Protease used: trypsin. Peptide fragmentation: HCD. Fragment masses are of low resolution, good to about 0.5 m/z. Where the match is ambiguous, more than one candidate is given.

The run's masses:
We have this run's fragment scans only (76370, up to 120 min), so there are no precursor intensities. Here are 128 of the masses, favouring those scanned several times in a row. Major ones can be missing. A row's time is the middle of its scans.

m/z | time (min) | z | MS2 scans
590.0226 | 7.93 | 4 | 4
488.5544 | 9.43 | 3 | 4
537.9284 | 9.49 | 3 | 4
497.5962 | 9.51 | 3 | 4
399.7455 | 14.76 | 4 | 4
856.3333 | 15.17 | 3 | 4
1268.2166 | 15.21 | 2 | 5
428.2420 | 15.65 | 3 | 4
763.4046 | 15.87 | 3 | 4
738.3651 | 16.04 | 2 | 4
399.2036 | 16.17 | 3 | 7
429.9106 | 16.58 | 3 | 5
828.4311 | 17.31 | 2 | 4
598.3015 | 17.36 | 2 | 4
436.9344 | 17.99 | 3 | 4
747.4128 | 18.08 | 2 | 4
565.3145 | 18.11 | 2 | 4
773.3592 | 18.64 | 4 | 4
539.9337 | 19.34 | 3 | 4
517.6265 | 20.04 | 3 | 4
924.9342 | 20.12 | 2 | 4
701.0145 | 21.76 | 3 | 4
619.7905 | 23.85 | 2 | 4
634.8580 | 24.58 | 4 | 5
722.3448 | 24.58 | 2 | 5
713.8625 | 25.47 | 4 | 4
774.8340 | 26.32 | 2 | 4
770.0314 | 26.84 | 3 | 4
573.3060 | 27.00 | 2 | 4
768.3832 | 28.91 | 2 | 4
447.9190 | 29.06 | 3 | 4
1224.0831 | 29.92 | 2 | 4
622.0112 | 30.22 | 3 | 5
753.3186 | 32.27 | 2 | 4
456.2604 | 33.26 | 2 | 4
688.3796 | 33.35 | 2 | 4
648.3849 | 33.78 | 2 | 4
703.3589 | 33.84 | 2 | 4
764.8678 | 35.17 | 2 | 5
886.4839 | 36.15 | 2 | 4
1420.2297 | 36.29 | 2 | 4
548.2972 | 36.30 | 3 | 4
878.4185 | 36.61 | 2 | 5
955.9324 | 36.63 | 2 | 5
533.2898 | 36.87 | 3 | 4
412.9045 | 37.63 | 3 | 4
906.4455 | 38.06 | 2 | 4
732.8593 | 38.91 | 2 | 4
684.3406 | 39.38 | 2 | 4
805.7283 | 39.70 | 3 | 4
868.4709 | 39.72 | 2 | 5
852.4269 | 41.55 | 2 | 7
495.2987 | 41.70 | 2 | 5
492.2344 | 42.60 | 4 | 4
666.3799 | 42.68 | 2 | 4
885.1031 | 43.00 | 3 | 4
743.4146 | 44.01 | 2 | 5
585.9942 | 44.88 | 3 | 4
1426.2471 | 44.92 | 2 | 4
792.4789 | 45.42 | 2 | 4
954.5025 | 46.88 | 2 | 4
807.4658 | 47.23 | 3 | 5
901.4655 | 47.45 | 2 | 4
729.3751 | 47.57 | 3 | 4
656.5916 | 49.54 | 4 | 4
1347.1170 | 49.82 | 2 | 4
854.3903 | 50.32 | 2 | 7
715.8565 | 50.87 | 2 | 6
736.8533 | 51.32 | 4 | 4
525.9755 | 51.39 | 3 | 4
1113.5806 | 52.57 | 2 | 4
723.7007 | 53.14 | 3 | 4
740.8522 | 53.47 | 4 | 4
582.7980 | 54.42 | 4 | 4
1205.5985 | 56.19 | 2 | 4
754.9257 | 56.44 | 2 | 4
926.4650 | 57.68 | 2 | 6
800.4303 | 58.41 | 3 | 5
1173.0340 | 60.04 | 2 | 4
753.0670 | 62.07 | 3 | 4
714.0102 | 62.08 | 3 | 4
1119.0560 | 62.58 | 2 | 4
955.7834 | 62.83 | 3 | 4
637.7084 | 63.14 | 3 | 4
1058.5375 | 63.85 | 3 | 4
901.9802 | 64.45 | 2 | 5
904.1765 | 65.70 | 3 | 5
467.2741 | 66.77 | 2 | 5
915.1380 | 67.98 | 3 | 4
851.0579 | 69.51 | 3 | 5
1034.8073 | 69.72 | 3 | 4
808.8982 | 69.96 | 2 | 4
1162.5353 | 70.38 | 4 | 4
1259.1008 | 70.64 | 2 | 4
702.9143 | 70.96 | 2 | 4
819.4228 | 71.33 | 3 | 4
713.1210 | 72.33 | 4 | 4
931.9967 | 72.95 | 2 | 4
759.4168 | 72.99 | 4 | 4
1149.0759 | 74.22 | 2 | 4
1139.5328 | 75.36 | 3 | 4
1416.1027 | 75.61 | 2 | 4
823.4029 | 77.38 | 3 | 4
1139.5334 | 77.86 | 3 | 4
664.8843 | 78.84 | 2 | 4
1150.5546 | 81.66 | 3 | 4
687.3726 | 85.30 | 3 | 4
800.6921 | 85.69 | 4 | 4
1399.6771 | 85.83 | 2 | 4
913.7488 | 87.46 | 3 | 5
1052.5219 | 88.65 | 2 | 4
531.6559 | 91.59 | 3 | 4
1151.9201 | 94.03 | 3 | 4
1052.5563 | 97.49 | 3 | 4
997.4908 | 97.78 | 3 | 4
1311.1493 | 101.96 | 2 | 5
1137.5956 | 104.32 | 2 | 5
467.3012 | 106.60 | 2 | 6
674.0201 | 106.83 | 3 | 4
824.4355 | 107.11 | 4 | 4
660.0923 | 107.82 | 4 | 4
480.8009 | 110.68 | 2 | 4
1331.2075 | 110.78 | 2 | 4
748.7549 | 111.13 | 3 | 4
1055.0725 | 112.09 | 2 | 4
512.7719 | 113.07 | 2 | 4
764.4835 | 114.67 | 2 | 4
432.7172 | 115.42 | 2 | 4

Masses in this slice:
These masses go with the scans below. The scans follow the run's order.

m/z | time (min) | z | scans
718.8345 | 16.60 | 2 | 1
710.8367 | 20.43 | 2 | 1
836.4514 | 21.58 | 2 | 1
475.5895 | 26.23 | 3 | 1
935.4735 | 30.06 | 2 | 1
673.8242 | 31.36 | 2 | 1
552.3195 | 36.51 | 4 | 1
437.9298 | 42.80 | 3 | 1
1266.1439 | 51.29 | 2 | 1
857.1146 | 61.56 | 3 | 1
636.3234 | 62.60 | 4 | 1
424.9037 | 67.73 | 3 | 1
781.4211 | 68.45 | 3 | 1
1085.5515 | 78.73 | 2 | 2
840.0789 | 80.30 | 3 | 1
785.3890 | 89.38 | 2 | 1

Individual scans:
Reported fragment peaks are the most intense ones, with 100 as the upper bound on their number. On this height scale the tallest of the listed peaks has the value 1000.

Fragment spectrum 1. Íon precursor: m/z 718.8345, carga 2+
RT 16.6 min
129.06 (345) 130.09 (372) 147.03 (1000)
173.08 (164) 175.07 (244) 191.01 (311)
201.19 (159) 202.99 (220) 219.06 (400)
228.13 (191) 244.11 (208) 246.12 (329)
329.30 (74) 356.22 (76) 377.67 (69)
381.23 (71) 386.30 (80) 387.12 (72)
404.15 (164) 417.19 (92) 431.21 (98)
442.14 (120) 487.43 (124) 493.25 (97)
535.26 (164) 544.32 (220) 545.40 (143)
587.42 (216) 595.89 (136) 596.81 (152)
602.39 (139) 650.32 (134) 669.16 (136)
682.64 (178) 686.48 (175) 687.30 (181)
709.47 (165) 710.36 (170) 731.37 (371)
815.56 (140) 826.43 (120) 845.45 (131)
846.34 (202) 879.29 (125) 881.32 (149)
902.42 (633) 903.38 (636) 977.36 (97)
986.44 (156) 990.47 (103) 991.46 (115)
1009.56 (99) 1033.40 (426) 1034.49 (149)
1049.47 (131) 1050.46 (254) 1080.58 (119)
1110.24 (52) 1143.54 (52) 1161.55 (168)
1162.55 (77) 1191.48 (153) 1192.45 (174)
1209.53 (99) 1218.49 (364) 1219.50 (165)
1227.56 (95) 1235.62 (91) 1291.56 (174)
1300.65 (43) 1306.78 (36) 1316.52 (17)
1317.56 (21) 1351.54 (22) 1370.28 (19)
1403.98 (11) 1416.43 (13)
First choice: M(ox)AGQMGNERVTVQ - 0.99
Peaks accounted for: 147.03 [y1]; 246.12 [y2]; 602.39 [y5]; 731.37 [y6]; 845.45 [y7]; 902.42 [y8]; 1033.40 [y9]; 1161.55 [y10]; 1218.49 [y11]; 219.06 [b2]; 404.15 [b4]; 535.26 [b5]; 991.46 [b9]; 1191.48 [b11]; 129.06 [y1-H2O]; 228.13 [y2-H2O]; 1143.54 [y10-H2O]; 386.30 [b4-H2O]; 191.01 [a2]; 1034.49 [y9 iso1]; 1162.55 [y10 iso1]; 1219.50 [y11 iso1]

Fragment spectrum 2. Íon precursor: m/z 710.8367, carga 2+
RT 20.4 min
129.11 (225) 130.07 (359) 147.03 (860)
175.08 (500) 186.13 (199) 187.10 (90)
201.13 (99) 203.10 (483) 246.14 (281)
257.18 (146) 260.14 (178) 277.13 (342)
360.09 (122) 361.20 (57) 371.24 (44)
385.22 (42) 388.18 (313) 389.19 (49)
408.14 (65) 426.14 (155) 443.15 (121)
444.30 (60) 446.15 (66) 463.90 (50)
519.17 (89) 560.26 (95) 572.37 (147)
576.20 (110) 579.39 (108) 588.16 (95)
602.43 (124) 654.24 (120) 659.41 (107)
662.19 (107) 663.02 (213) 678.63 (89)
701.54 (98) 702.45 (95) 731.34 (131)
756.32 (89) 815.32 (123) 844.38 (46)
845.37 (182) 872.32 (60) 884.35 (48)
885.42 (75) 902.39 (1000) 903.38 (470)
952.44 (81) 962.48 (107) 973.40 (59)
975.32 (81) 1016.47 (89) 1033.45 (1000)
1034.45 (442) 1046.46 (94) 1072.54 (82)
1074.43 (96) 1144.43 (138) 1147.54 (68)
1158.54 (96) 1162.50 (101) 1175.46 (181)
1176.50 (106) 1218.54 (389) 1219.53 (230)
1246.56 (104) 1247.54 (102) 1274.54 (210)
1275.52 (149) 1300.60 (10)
Compared with scan 1, the neutral mass is about 16.00 Da lighter. Recurring here: that scan's y1, y2, y5, y6, y7, y8, y9 and y11. Shifted by that mass: that scan's b2 to 203.10, b4 to 388.18, b5 to 519.17, b9 to 975.32, b11 to 1175.46.
First choice: MAGQMGNERVTVQ - 0.99
Peaks accounted for: 147.03 [y1]; 246.14 [y2]; 446.15 [y4]; 602.43 [y5]; 731.34 [y6]; 845.37 [y7]; 902.39 [y8]; 1033.45 [y9]; 1218.54 [y11]; 203.10 [b2]; 260.14 [b3]; 388.18 [b4]; 519.17 [b5]; 576.20 [b6]; 975.32 [b9]; 1074.43 [b10]; 1175.46 [b11]; 1274.54 [b12]; 129.11 [y1-H2O]; 884.35 [y8-H2O]; 885.42 [y8-NH3]; 1016.47 [y9-NH3]; 572.37 [y10-H2O++]; 371.24 [b4-NH3]; 1158.54 [b11-NH3]; 175.08 [a2]; 360.09 [a4]; 662.19 [a7]; 1046.46 [a10]; 1147.54 [a11]; 1246.56 [a12]; 389.19 [b4 iso1]; 903.38 [y8 iso1]; 1034.45 [y9 iso1]; 1176.50 [b11 iso1]; 1219.53 [y11 iso1]; 1275.52 [b12 iso1]

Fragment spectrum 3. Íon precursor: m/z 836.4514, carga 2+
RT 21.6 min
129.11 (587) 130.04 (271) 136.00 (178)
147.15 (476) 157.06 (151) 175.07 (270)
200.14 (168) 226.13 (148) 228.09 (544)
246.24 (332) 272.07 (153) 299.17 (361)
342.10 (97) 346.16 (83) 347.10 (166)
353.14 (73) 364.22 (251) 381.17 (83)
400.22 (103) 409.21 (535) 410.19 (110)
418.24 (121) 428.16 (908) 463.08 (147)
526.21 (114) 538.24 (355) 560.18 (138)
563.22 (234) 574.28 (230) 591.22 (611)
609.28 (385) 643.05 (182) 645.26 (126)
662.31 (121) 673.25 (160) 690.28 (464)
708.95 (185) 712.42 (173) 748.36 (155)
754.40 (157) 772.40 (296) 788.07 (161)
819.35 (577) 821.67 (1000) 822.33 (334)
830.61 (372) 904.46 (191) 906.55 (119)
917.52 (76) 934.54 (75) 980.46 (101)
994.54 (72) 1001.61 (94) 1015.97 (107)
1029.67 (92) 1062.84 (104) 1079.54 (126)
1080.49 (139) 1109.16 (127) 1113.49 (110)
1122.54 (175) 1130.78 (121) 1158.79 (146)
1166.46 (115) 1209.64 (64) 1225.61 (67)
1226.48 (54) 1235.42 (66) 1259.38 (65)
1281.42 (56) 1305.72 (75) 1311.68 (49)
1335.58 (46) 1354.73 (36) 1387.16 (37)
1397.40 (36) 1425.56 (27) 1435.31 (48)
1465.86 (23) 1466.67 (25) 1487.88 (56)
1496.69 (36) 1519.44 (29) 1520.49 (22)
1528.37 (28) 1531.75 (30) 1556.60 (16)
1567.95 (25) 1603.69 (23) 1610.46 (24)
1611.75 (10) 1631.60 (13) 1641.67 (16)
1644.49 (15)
First choice: unidentified

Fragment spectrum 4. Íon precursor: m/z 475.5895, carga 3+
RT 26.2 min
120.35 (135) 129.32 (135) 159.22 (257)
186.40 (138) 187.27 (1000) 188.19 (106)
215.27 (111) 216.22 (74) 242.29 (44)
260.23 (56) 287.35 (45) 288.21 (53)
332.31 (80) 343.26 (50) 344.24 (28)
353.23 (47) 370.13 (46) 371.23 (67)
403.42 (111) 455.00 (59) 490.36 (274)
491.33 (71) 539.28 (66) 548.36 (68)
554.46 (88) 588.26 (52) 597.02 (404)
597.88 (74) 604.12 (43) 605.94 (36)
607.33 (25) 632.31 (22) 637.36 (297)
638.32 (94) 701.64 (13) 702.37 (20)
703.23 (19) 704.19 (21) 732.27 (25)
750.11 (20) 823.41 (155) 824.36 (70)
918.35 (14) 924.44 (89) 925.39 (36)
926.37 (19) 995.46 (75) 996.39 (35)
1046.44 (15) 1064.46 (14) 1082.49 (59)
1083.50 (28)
First choice: TIQSATWFSAGKK - 0.99
Peaks accounted for: 332.31 [y3]; 403.42 [y4]; 490.36 [y5]; 637.36 [y6]; 823.41 [y7]; 924.44 [y8]; 995.46 [y9]; 1082.49 [y10]; 605.94 [y11++]; 215.27 [b2]; 343.26 [b3]; 597.02 [y11-H2O++]; 187.27 [a2]; 120.35 [imm. F]; 159.22 [imm. W]; 491.33 [y5 iso1]; 638.32 [y6 iso1]; 824.36 [y7 iso1]; 925.39 [y8 iso1]; 996.39 [y9 iso1]; 1083.50 [y10 iso1]

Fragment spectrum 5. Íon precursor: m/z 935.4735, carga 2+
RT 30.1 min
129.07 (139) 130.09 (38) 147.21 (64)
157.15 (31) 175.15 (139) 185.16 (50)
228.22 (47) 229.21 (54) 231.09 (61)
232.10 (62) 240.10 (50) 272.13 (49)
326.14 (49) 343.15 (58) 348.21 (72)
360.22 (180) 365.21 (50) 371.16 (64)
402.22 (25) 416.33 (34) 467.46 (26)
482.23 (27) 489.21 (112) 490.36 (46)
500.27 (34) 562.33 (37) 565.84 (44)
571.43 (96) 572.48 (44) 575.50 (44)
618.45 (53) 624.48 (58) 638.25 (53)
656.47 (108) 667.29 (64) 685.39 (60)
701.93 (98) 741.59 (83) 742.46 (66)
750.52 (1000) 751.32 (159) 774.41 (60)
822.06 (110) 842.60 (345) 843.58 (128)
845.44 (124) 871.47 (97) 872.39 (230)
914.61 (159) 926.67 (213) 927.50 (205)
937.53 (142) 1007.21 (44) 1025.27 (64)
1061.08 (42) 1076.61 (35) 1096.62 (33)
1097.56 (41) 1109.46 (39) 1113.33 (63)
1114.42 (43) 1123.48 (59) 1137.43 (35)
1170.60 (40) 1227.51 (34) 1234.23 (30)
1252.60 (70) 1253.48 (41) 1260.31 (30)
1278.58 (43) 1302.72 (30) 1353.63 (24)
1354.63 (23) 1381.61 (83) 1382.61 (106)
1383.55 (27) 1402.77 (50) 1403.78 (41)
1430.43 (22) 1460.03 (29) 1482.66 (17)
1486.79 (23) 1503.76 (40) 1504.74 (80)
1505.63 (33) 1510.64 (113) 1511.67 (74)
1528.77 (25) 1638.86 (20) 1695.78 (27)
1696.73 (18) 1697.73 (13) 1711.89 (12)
First choice: AAIDQQLREAGVEEQGR - 0.98
Peaks accounted for: 175.15 [y1]; 232.10 [y2]; 360.22 [y3]; 489.21 [y4]; 774.41 [y7]; 845.44 [y8]; 565.84 [y10++]; 750.52 [y13++]; 371.16 [b4]; 1096.62 [b10]; 1252.60 [b12]; 1381.61 [b13]; 1510.64 [b14]; 1638.86 [b15]; 1695.78 [b16]; 157.15 [y1-H2O]; 741.59 [y13-H2O++]; 482.23 [b5-NH3]; 228.22 [a3]; 926.67 [precursor-H2O++]; 490.36 [y4 iso1]; 1253.48 [b12 iso1]; 1511.67 [b14 iso1]; 1696.73 [b16 iso1]

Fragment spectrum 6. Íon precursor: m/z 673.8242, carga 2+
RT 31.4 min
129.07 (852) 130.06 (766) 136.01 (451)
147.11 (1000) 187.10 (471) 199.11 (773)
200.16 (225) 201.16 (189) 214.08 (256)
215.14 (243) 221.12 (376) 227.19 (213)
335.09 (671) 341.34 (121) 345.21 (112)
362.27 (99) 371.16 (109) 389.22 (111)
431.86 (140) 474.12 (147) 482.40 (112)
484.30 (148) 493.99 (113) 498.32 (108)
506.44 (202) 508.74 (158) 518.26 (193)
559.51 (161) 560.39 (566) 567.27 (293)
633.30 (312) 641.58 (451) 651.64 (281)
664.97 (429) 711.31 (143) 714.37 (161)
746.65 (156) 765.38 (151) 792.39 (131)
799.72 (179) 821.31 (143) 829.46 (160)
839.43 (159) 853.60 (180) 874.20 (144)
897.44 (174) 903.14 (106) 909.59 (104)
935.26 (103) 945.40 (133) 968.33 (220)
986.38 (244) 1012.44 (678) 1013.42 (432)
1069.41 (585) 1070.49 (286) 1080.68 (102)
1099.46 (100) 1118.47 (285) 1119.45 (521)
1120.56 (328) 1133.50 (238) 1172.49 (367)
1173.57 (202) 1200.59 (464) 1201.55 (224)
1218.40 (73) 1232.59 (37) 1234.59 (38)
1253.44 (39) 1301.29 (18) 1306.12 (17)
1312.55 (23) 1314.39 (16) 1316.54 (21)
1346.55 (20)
First choice: TFLRDYTDGMK - 0.99
Peaks accounted for: 147.11 [y1]; 335.09 [y3]; 714.37 [y6]; 829.46 [y7]; 362.27 [b3]; 518.26 [b4]; 633.30 [b5]; 897.44 [b7]; 1012.44 [b8]; 1069.41 [b9]; 1200.59 [b10]; 129.07 [y1-H2O]; 484.30 [y8-H2O++]; 221.12 [a2]; 664.97 [precursor-H2O++]; 136.01 [imm. Y]; 1013.42 [b8 iso1]; 1070.49 [b9 iso1]; 1201.55 [b10 iso1]

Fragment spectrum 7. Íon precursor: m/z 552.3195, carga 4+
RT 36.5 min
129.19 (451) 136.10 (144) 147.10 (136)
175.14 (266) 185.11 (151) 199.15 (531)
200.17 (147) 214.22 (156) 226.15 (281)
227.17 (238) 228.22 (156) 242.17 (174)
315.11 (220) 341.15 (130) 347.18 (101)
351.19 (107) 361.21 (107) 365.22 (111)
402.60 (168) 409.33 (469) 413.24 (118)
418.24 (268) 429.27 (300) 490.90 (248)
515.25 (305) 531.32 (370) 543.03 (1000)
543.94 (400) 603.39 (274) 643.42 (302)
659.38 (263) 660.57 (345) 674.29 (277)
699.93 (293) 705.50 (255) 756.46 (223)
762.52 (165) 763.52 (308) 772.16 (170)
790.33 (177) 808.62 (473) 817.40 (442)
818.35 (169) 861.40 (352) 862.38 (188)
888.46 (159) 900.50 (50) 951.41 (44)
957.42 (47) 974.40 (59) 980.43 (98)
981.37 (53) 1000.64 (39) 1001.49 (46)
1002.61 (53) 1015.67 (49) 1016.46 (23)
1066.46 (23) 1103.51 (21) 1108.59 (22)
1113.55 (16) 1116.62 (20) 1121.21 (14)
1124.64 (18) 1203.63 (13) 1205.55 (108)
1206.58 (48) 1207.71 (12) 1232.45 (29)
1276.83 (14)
First choice: LLNIHPSLLPKYPGLHTHR - 0.99
Peaks accounted for: 175.14 [y1]; 413.24 [y3]; 817.40 [y7]; 409.33 [y7++]; 980.43 [y8]; 1108.59 [y9]; 1205.55 [y10]; 603.39 [y10++]; 402.60 [y10+++]; 808.62 [y14++]; 341.15 [b3]; 888.46 [b8]; 1001.49 [b9]; 515.25 [b14+++]; 763.52 [b14-H2O++]; 199.15 [a2]; 136.10 [imm. Y]; 818.35 [y7 iso1]; 981.37 [y8 iso1]; 1206.58 [y10 iso1]

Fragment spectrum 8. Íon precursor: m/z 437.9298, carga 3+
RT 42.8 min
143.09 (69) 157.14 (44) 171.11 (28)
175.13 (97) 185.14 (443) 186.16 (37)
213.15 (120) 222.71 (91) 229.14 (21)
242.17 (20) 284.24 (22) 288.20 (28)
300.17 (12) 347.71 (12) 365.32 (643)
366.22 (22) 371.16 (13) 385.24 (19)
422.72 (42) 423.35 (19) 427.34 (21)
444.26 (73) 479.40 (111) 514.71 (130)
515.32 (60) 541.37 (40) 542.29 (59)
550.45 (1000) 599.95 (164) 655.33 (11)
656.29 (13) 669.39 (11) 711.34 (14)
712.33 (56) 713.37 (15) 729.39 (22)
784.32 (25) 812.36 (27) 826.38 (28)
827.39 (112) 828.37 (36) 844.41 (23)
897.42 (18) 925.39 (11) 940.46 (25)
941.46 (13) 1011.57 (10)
First choice: LVAAIDGIDRIR - 0.99
Peaks accounted for: 175.13 [y1]; 288.20 [y2]; 444.26 [y3]; 222.71 [y3++]; 729.39 [y6]; 365.32 [y6++]; 844.41 [y7]; 422.72 [y7++]; 479.40 [y8++]; 514.71 [y9++]; 550.45 [y10++]; 599.95 [y11++]; 213.15 [b2]; 284.24 [b3]; 157.14 [y1-H2O]; 427.34 [y3-NH3]; 542.29 [y4-NH3]; 827.39 [y7-NH3]; 185.14 [a2]; 828.37 [y7-NH3 iso1]

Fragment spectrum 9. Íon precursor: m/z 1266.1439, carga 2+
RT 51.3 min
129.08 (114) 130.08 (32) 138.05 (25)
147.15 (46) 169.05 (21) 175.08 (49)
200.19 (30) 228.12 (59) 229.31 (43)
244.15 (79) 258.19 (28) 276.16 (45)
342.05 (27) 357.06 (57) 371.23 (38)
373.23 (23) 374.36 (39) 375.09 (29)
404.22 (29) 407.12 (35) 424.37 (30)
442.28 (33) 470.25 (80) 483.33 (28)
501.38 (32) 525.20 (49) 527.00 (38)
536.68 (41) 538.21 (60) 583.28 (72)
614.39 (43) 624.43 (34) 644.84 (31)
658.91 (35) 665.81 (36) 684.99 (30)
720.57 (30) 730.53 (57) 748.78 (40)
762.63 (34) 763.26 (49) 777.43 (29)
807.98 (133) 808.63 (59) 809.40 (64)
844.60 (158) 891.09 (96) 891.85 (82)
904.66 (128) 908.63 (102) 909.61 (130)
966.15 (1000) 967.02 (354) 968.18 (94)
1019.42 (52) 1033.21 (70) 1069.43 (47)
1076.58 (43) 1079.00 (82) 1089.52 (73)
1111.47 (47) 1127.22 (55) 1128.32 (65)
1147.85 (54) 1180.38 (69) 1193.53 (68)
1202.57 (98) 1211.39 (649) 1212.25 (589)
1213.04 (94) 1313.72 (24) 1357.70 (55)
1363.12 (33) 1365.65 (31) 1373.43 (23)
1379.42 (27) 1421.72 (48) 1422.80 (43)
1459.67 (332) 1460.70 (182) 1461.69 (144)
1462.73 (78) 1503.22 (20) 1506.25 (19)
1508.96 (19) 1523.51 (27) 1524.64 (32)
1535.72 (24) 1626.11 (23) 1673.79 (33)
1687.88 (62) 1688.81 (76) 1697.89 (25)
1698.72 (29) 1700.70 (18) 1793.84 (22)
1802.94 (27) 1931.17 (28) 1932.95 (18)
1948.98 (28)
First choice: GAVEIIFKGHQDVEAAQAEYVEK - 0.99
Peaks accounted for: 147.15 [y1]; 276.16 [y2]; 375.09 [y3]; 538.21 [y4]; 1673.79 [y15]; 1948.98 [y17]; 1202.57 [y21++]; 129.08 [b2]; 228.12 [b3]; 470.25 [b5]; 583.28 [b6]; 730.53 [b7]; 1793.84 [b17]; 258.19 [y2-H2O]; 966.15 [y17-H2O++]; 200.19 [a3]; 442.28 [a5]; 1079.00 [b20++ or y19-H2O++]

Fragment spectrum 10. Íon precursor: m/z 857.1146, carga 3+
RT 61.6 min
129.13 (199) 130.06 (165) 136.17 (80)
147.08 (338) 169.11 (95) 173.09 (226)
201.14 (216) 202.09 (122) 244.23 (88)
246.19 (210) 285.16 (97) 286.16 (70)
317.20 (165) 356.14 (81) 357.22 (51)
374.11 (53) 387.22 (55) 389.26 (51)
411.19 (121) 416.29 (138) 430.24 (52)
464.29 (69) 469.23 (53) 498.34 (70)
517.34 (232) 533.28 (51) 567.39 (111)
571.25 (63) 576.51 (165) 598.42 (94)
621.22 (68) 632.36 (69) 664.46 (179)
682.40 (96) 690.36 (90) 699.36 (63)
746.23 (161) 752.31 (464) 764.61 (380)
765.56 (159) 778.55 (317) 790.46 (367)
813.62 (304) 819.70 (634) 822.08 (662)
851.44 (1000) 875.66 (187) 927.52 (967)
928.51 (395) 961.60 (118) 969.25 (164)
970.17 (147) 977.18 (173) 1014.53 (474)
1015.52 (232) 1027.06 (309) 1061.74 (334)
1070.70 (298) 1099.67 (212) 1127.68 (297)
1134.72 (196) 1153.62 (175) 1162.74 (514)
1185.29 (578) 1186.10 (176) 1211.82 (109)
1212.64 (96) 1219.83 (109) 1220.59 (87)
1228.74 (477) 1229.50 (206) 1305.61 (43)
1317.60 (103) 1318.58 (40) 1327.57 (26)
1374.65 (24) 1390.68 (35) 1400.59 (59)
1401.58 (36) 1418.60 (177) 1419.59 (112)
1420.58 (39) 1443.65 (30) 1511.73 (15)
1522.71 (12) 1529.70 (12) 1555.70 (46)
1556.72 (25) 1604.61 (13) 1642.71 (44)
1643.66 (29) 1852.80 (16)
First choice: ISN(deam)GEGVERVFQTHSPVVDSIAVK - 0.85
Peaks accounted for: 147.08 [y1]; 246.19 [y2]; 317.20 [y3]; 430.24 [y4]; 517.34 [y5]; 632.36 [y6]; 927.52 [y9]; 464.29 [y9++]; 1014.53 [y10]; 576.51 [y11++]; 764.61 [y14++]; 1127.68 [y21++]; 752.31 [y21+++]; 1185.29 [y22++]; 790.46 [y22+++]; 1228.74 [y23++]; 819.70 [y23+++]; 201.14 [b2]; 1317.60 [b12]; 1418.60 [b13]; 1555.70 [b14]; 778.55 [b14++]; 1642.71 [b15]; 822.08 [b15++]; 1027.06 [b19++]; 1070.70 [b20++]; 1162.74 [b22++]; 129.13 [y1-H2O]; 1219.83 [y23-H2O++]; 356.14 [b4-NH3]; 1400.59 [b13-H2O]; 1061.74 [b20-H2O++]; 1153.62 [b22-H2O++]; 173.09 [a2]; 851.44 [precursor-H2O+++]; 928.51 [y9 iso1]; 1015.52 [y10 iso1]; 1318.58 [b12 iso1]; 1401.58 [b13-H2O iso1]; 1419.59 [b13 iso1]; 1556.72 [b14 iso1]; 1643.66 [b15 iso1]

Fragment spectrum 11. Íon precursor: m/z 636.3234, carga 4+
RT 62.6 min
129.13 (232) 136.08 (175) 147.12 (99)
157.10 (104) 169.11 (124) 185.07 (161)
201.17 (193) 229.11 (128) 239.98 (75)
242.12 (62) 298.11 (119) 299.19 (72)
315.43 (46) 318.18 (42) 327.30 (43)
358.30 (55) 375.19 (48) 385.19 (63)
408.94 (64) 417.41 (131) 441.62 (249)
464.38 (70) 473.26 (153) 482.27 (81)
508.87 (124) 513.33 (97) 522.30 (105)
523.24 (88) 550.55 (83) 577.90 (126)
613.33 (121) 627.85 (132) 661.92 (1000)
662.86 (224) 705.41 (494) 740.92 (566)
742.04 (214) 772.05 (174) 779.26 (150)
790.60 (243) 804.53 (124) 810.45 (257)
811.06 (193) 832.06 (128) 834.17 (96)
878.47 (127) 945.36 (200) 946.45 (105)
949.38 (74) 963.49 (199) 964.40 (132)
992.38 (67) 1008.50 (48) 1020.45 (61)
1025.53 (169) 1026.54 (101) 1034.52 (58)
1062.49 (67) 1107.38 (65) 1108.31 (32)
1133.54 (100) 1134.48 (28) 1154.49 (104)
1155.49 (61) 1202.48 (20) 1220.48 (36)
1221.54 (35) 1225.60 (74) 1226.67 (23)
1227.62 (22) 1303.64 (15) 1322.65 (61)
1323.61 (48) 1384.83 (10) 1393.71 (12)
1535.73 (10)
First choice: IDSQRDFTVASPAEFVTRFGGNK - 0.99
Peaks accounted for: 147.12 [y1]; 318.18 [y3]; 375.19 [y4]; 522.30 [y5]; 779.26 [y7]; 878.47 [y8]; 1025.53 [y9]; 513.33 [y9++]; 1154.49 [y10]; 577.90 [y10++]; 1225.60 [y11]; 613.33 [y11++]; 1322.65 [y12]; 661.92 [y12++]; 441.62 [y12+++]; 705.41 [y13++]; 740.92 [y14++]; 790.60 [y15++]; 772.05 [y21+++]; 810.45 [y22+++]; 229.11 [b2]; 963.49 [b8]; 482.27 [b8++]; 1062.49 [b9]; 1133.54 [b10]; 1220.48 [b11]; 129.13 [y1-H2O]; 1008.50 [y9-NH3]; 832.06 [y16-H2O++]; 298.11 [b3-H2O]; 945.36 [b8-H2O]; 1202.48 [b11-H2O]; 201.17 [a2]; 1034.52 [a9]; 964.40 [b8 iso1]; 1026.54 [y9 iso1]; 1134.48 [b10 iso1]; 1155.49 [y10 iso1]; 1221.54 [b11 iso1]; 1226.67 [y11 iso1]; 1323.61 [y12 iso1]

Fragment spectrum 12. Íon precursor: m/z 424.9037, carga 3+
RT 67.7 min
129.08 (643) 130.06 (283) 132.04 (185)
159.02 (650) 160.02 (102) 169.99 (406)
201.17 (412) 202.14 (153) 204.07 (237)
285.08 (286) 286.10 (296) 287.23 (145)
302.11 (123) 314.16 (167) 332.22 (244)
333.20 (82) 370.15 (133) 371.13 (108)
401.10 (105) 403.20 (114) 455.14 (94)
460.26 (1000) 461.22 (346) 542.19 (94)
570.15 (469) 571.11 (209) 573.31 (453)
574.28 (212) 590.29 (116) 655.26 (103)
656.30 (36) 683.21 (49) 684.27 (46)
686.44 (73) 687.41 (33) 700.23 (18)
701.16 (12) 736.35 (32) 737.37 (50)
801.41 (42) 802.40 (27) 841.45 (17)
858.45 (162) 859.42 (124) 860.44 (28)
First choice: WDLGDILGAKGK - 0.99
Peaks accounted for: 204.07 [y2]; 332.22 [y3]; 403.20 [y4]; 460.26 [y5]; 573.31 [y6]; 686.44 [y7]; 801.41 [y8]; 401.10 [y8++]; 858.45 [y9]; 302.11 [b2]; 700.23 [b6]; 129.08 [y1-H2O]; 314.16 [y3-H2O]; 159.02 [imm. W]; 461.22 [y5 iso1]; 574.28 [y6 iso1]; 687.41 [y7 iso1]; 802.40 [y8 iso1]

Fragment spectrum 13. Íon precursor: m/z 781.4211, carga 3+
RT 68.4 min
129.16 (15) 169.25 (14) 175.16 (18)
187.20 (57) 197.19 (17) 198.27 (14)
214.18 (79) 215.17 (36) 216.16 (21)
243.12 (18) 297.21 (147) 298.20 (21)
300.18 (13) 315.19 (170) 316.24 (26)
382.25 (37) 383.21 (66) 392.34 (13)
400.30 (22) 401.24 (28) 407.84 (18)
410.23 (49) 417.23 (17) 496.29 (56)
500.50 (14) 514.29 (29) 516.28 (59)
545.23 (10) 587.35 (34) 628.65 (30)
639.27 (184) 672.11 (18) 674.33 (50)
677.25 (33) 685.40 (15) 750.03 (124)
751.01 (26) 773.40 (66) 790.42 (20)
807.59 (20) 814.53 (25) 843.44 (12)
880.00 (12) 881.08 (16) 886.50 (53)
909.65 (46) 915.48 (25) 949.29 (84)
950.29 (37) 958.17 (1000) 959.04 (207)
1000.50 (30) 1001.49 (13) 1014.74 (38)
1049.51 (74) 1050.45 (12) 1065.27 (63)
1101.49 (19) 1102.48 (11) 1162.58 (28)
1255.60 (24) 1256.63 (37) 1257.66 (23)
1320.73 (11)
First choice: VNTIPGFDGVVKDADEAVRIAR - 0.99
Peaks accounted for: 814.53 [y7]; 750.03 [y14++]; 807.59 [y15++]; 909.65 [y17++]; 958.17 [y18++]; 639.27 [y18+++]; 1014.74 [y19++]; 1065.27 [y20++]; 214.18 [b2]; 315.19 [b3]; 949.29 [y18-H2O++]; 297.21 [b3-H2O]; 410.23 [b4-H2O]; 400.30 [a4]

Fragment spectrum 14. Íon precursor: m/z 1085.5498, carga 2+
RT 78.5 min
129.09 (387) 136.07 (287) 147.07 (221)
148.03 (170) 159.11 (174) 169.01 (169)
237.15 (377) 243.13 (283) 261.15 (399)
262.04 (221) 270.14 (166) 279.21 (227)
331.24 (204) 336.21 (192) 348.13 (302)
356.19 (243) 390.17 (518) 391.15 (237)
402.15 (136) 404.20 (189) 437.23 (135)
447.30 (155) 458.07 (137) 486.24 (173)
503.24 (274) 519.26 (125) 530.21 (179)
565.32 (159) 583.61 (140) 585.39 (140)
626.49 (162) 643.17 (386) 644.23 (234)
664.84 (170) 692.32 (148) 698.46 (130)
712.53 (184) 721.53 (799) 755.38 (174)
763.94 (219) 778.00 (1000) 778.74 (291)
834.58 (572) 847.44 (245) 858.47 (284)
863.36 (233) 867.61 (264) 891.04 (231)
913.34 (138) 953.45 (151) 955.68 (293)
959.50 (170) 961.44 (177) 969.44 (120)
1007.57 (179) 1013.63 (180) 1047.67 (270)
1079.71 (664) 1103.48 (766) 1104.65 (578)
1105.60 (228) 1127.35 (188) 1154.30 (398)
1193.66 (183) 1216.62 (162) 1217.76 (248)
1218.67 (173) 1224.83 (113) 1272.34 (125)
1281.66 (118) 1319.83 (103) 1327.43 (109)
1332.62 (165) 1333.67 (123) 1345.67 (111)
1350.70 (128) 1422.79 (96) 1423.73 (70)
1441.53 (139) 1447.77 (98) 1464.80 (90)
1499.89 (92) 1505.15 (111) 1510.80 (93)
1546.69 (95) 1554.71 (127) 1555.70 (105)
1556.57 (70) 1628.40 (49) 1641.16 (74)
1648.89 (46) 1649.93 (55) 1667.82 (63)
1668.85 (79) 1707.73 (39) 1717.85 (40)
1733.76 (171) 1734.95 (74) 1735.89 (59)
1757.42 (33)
First choice: VHVTKDMTLEGDDLILEIE - 0.99
Peaks accounted for: 148.03 [y1]; 261.15 [y2]; 390.17 [y3]; 503.24 [y4]; 959.50 [y8]; 1733.76 [y15]; 867.61 [y15++]; 237.15 [b2]; 336.21 [b3]; 437.23 [b4]; 565.32 [b5]; 1441.53 [b13]; 721.53 [b13++]; 1554.71 [b14]; 778.00 [b14++]; 1667.82 [b15]; 834.58 [b15++]; 243.13 [y2-H2O]; 486.24 [y4-NH3]; 1007.57 [b9-H2O]; 1193.66 [b11-H2O]; 1649.93 [b15-H2O]; 1555.70 [b14 iso1]; 1668.85 [b15 iso1]; 1734.95 [y15 iso1]

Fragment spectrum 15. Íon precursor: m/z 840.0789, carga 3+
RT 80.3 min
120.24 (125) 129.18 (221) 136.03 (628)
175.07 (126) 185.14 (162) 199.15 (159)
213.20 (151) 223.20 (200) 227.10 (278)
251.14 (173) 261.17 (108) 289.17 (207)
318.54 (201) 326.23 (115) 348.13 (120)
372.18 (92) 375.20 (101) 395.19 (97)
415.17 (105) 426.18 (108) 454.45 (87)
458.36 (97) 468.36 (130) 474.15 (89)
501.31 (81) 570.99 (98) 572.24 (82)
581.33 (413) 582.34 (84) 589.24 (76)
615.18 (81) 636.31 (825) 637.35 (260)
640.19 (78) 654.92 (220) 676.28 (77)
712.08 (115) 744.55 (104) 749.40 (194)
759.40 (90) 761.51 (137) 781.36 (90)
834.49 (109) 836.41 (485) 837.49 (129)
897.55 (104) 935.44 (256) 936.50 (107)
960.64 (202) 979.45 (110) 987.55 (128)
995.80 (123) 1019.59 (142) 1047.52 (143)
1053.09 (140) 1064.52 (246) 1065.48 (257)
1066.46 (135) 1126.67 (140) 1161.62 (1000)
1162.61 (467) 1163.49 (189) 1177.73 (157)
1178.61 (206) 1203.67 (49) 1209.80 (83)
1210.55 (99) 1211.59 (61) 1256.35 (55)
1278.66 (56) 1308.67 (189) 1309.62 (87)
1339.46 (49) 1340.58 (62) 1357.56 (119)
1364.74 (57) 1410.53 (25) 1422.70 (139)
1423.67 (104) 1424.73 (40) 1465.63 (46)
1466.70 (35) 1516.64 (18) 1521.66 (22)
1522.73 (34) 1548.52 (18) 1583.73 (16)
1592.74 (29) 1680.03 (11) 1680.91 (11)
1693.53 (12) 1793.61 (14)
First choice: YSDN(deam)GSTLSAVNFPEVSLPLHGGR - 0.90 or YSDNGSTLSAVN(deam)FPEVSLPLHGGR - 0.05
Too few site-determining ions to place the modification firmly.
Peaks accounted for (top candidate): 175.07 [y1]; 289.17 [y3]; 426.18 [y4]; 636.31 [y6]; 749.40 [y7]; 375.20 [y7++]; 836.41 [y8]; 935.44 [y9]; 468.36 [y9++]; 1064.52 [y10]; 1161.62 [y11]; 581.33 [y11++]; 1308.67 [y12]; 654.92 [y12++]; 1422.70 [y13]; 712.08 [y13++]; 1521.66 [y14]; 761.51 [y14++]; 1592.74 [y15]; 1019.59 [y20++]; 251.14 [b2]; 1210.55 [b12]; 1357.56 [b13]; 1583.73 [b15]; 348.13 [b3-H2O]; 979.45 [b10-H2O]; 1339.46 [b13-H2O]; 1340.58 [b13-NH3]; 136.03 [imm. Y]; 637.35 [y6 iso1]; 837.49 [y8 iso1]; 936.50 [y9 iso1]; 1162.61 [y11 iso1]; 1211.59 [b12 iso1]; 1309.62 [y12 iso1]; 1423.67 [y13 iso1]

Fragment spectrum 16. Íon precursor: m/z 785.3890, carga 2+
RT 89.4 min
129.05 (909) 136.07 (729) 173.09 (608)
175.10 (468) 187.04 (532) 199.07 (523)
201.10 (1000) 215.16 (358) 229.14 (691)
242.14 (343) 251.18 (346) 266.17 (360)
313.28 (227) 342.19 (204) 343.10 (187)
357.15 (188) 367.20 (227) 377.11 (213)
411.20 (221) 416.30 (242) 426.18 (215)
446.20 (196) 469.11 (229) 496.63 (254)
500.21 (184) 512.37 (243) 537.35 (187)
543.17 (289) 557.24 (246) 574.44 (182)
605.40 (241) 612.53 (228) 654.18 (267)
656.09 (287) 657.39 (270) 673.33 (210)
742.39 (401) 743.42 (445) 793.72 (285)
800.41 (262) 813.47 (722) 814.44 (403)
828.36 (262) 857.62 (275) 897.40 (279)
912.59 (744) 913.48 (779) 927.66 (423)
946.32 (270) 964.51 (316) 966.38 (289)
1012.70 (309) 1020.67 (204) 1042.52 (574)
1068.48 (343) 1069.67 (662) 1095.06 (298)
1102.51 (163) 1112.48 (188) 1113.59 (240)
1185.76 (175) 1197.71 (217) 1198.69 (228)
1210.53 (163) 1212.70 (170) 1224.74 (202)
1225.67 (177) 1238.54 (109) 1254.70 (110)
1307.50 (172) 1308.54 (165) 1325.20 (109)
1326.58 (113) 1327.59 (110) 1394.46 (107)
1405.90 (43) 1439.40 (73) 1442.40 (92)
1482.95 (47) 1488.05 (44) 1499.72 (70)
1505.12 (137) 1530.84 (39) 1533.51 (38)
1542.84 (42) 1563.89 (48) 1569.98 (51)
First choice: unknown

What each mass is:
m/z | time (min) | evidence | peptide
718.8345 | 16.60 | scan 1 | M(ox)AGQMGNERVTVQ
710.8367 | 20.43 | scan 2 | MAGQMGNERVTVQ
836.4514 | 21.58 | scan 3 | not assigned
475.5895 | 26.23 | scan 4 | TIQSATWFSAGKK
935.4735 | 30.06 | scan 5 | AAIDQQLREAGVEEQGR
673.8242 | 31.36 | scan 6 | TFLRDYTDGMK
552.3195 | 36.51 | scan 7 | LLNIHPSLLPKYPGLHTHR
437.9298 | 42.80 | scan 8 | LVAAIDGIDRIR
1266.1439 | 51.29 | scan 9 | GAVEIIFKGHQDVEAAQAEYVEK
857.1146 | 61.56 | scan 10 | ISN(deam)GEGVERVFQTHSPVVDSIAVK
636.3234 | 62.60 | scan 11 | IDSQRDFTVASPAEFVTRFGGNK
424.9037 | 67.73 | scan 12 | WDLGDILGAKGK
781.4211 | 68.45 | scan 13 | VNTIPGFDGVVKDADEAVRIAR
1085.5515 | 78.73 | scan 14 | VHVTKDMTLEGDDLILEIE
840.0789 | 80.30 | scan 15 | YSDN(deam)GSTLSAVNFPEVSLPLHGGR (site uncertain)
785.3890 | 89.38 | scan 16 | not assigned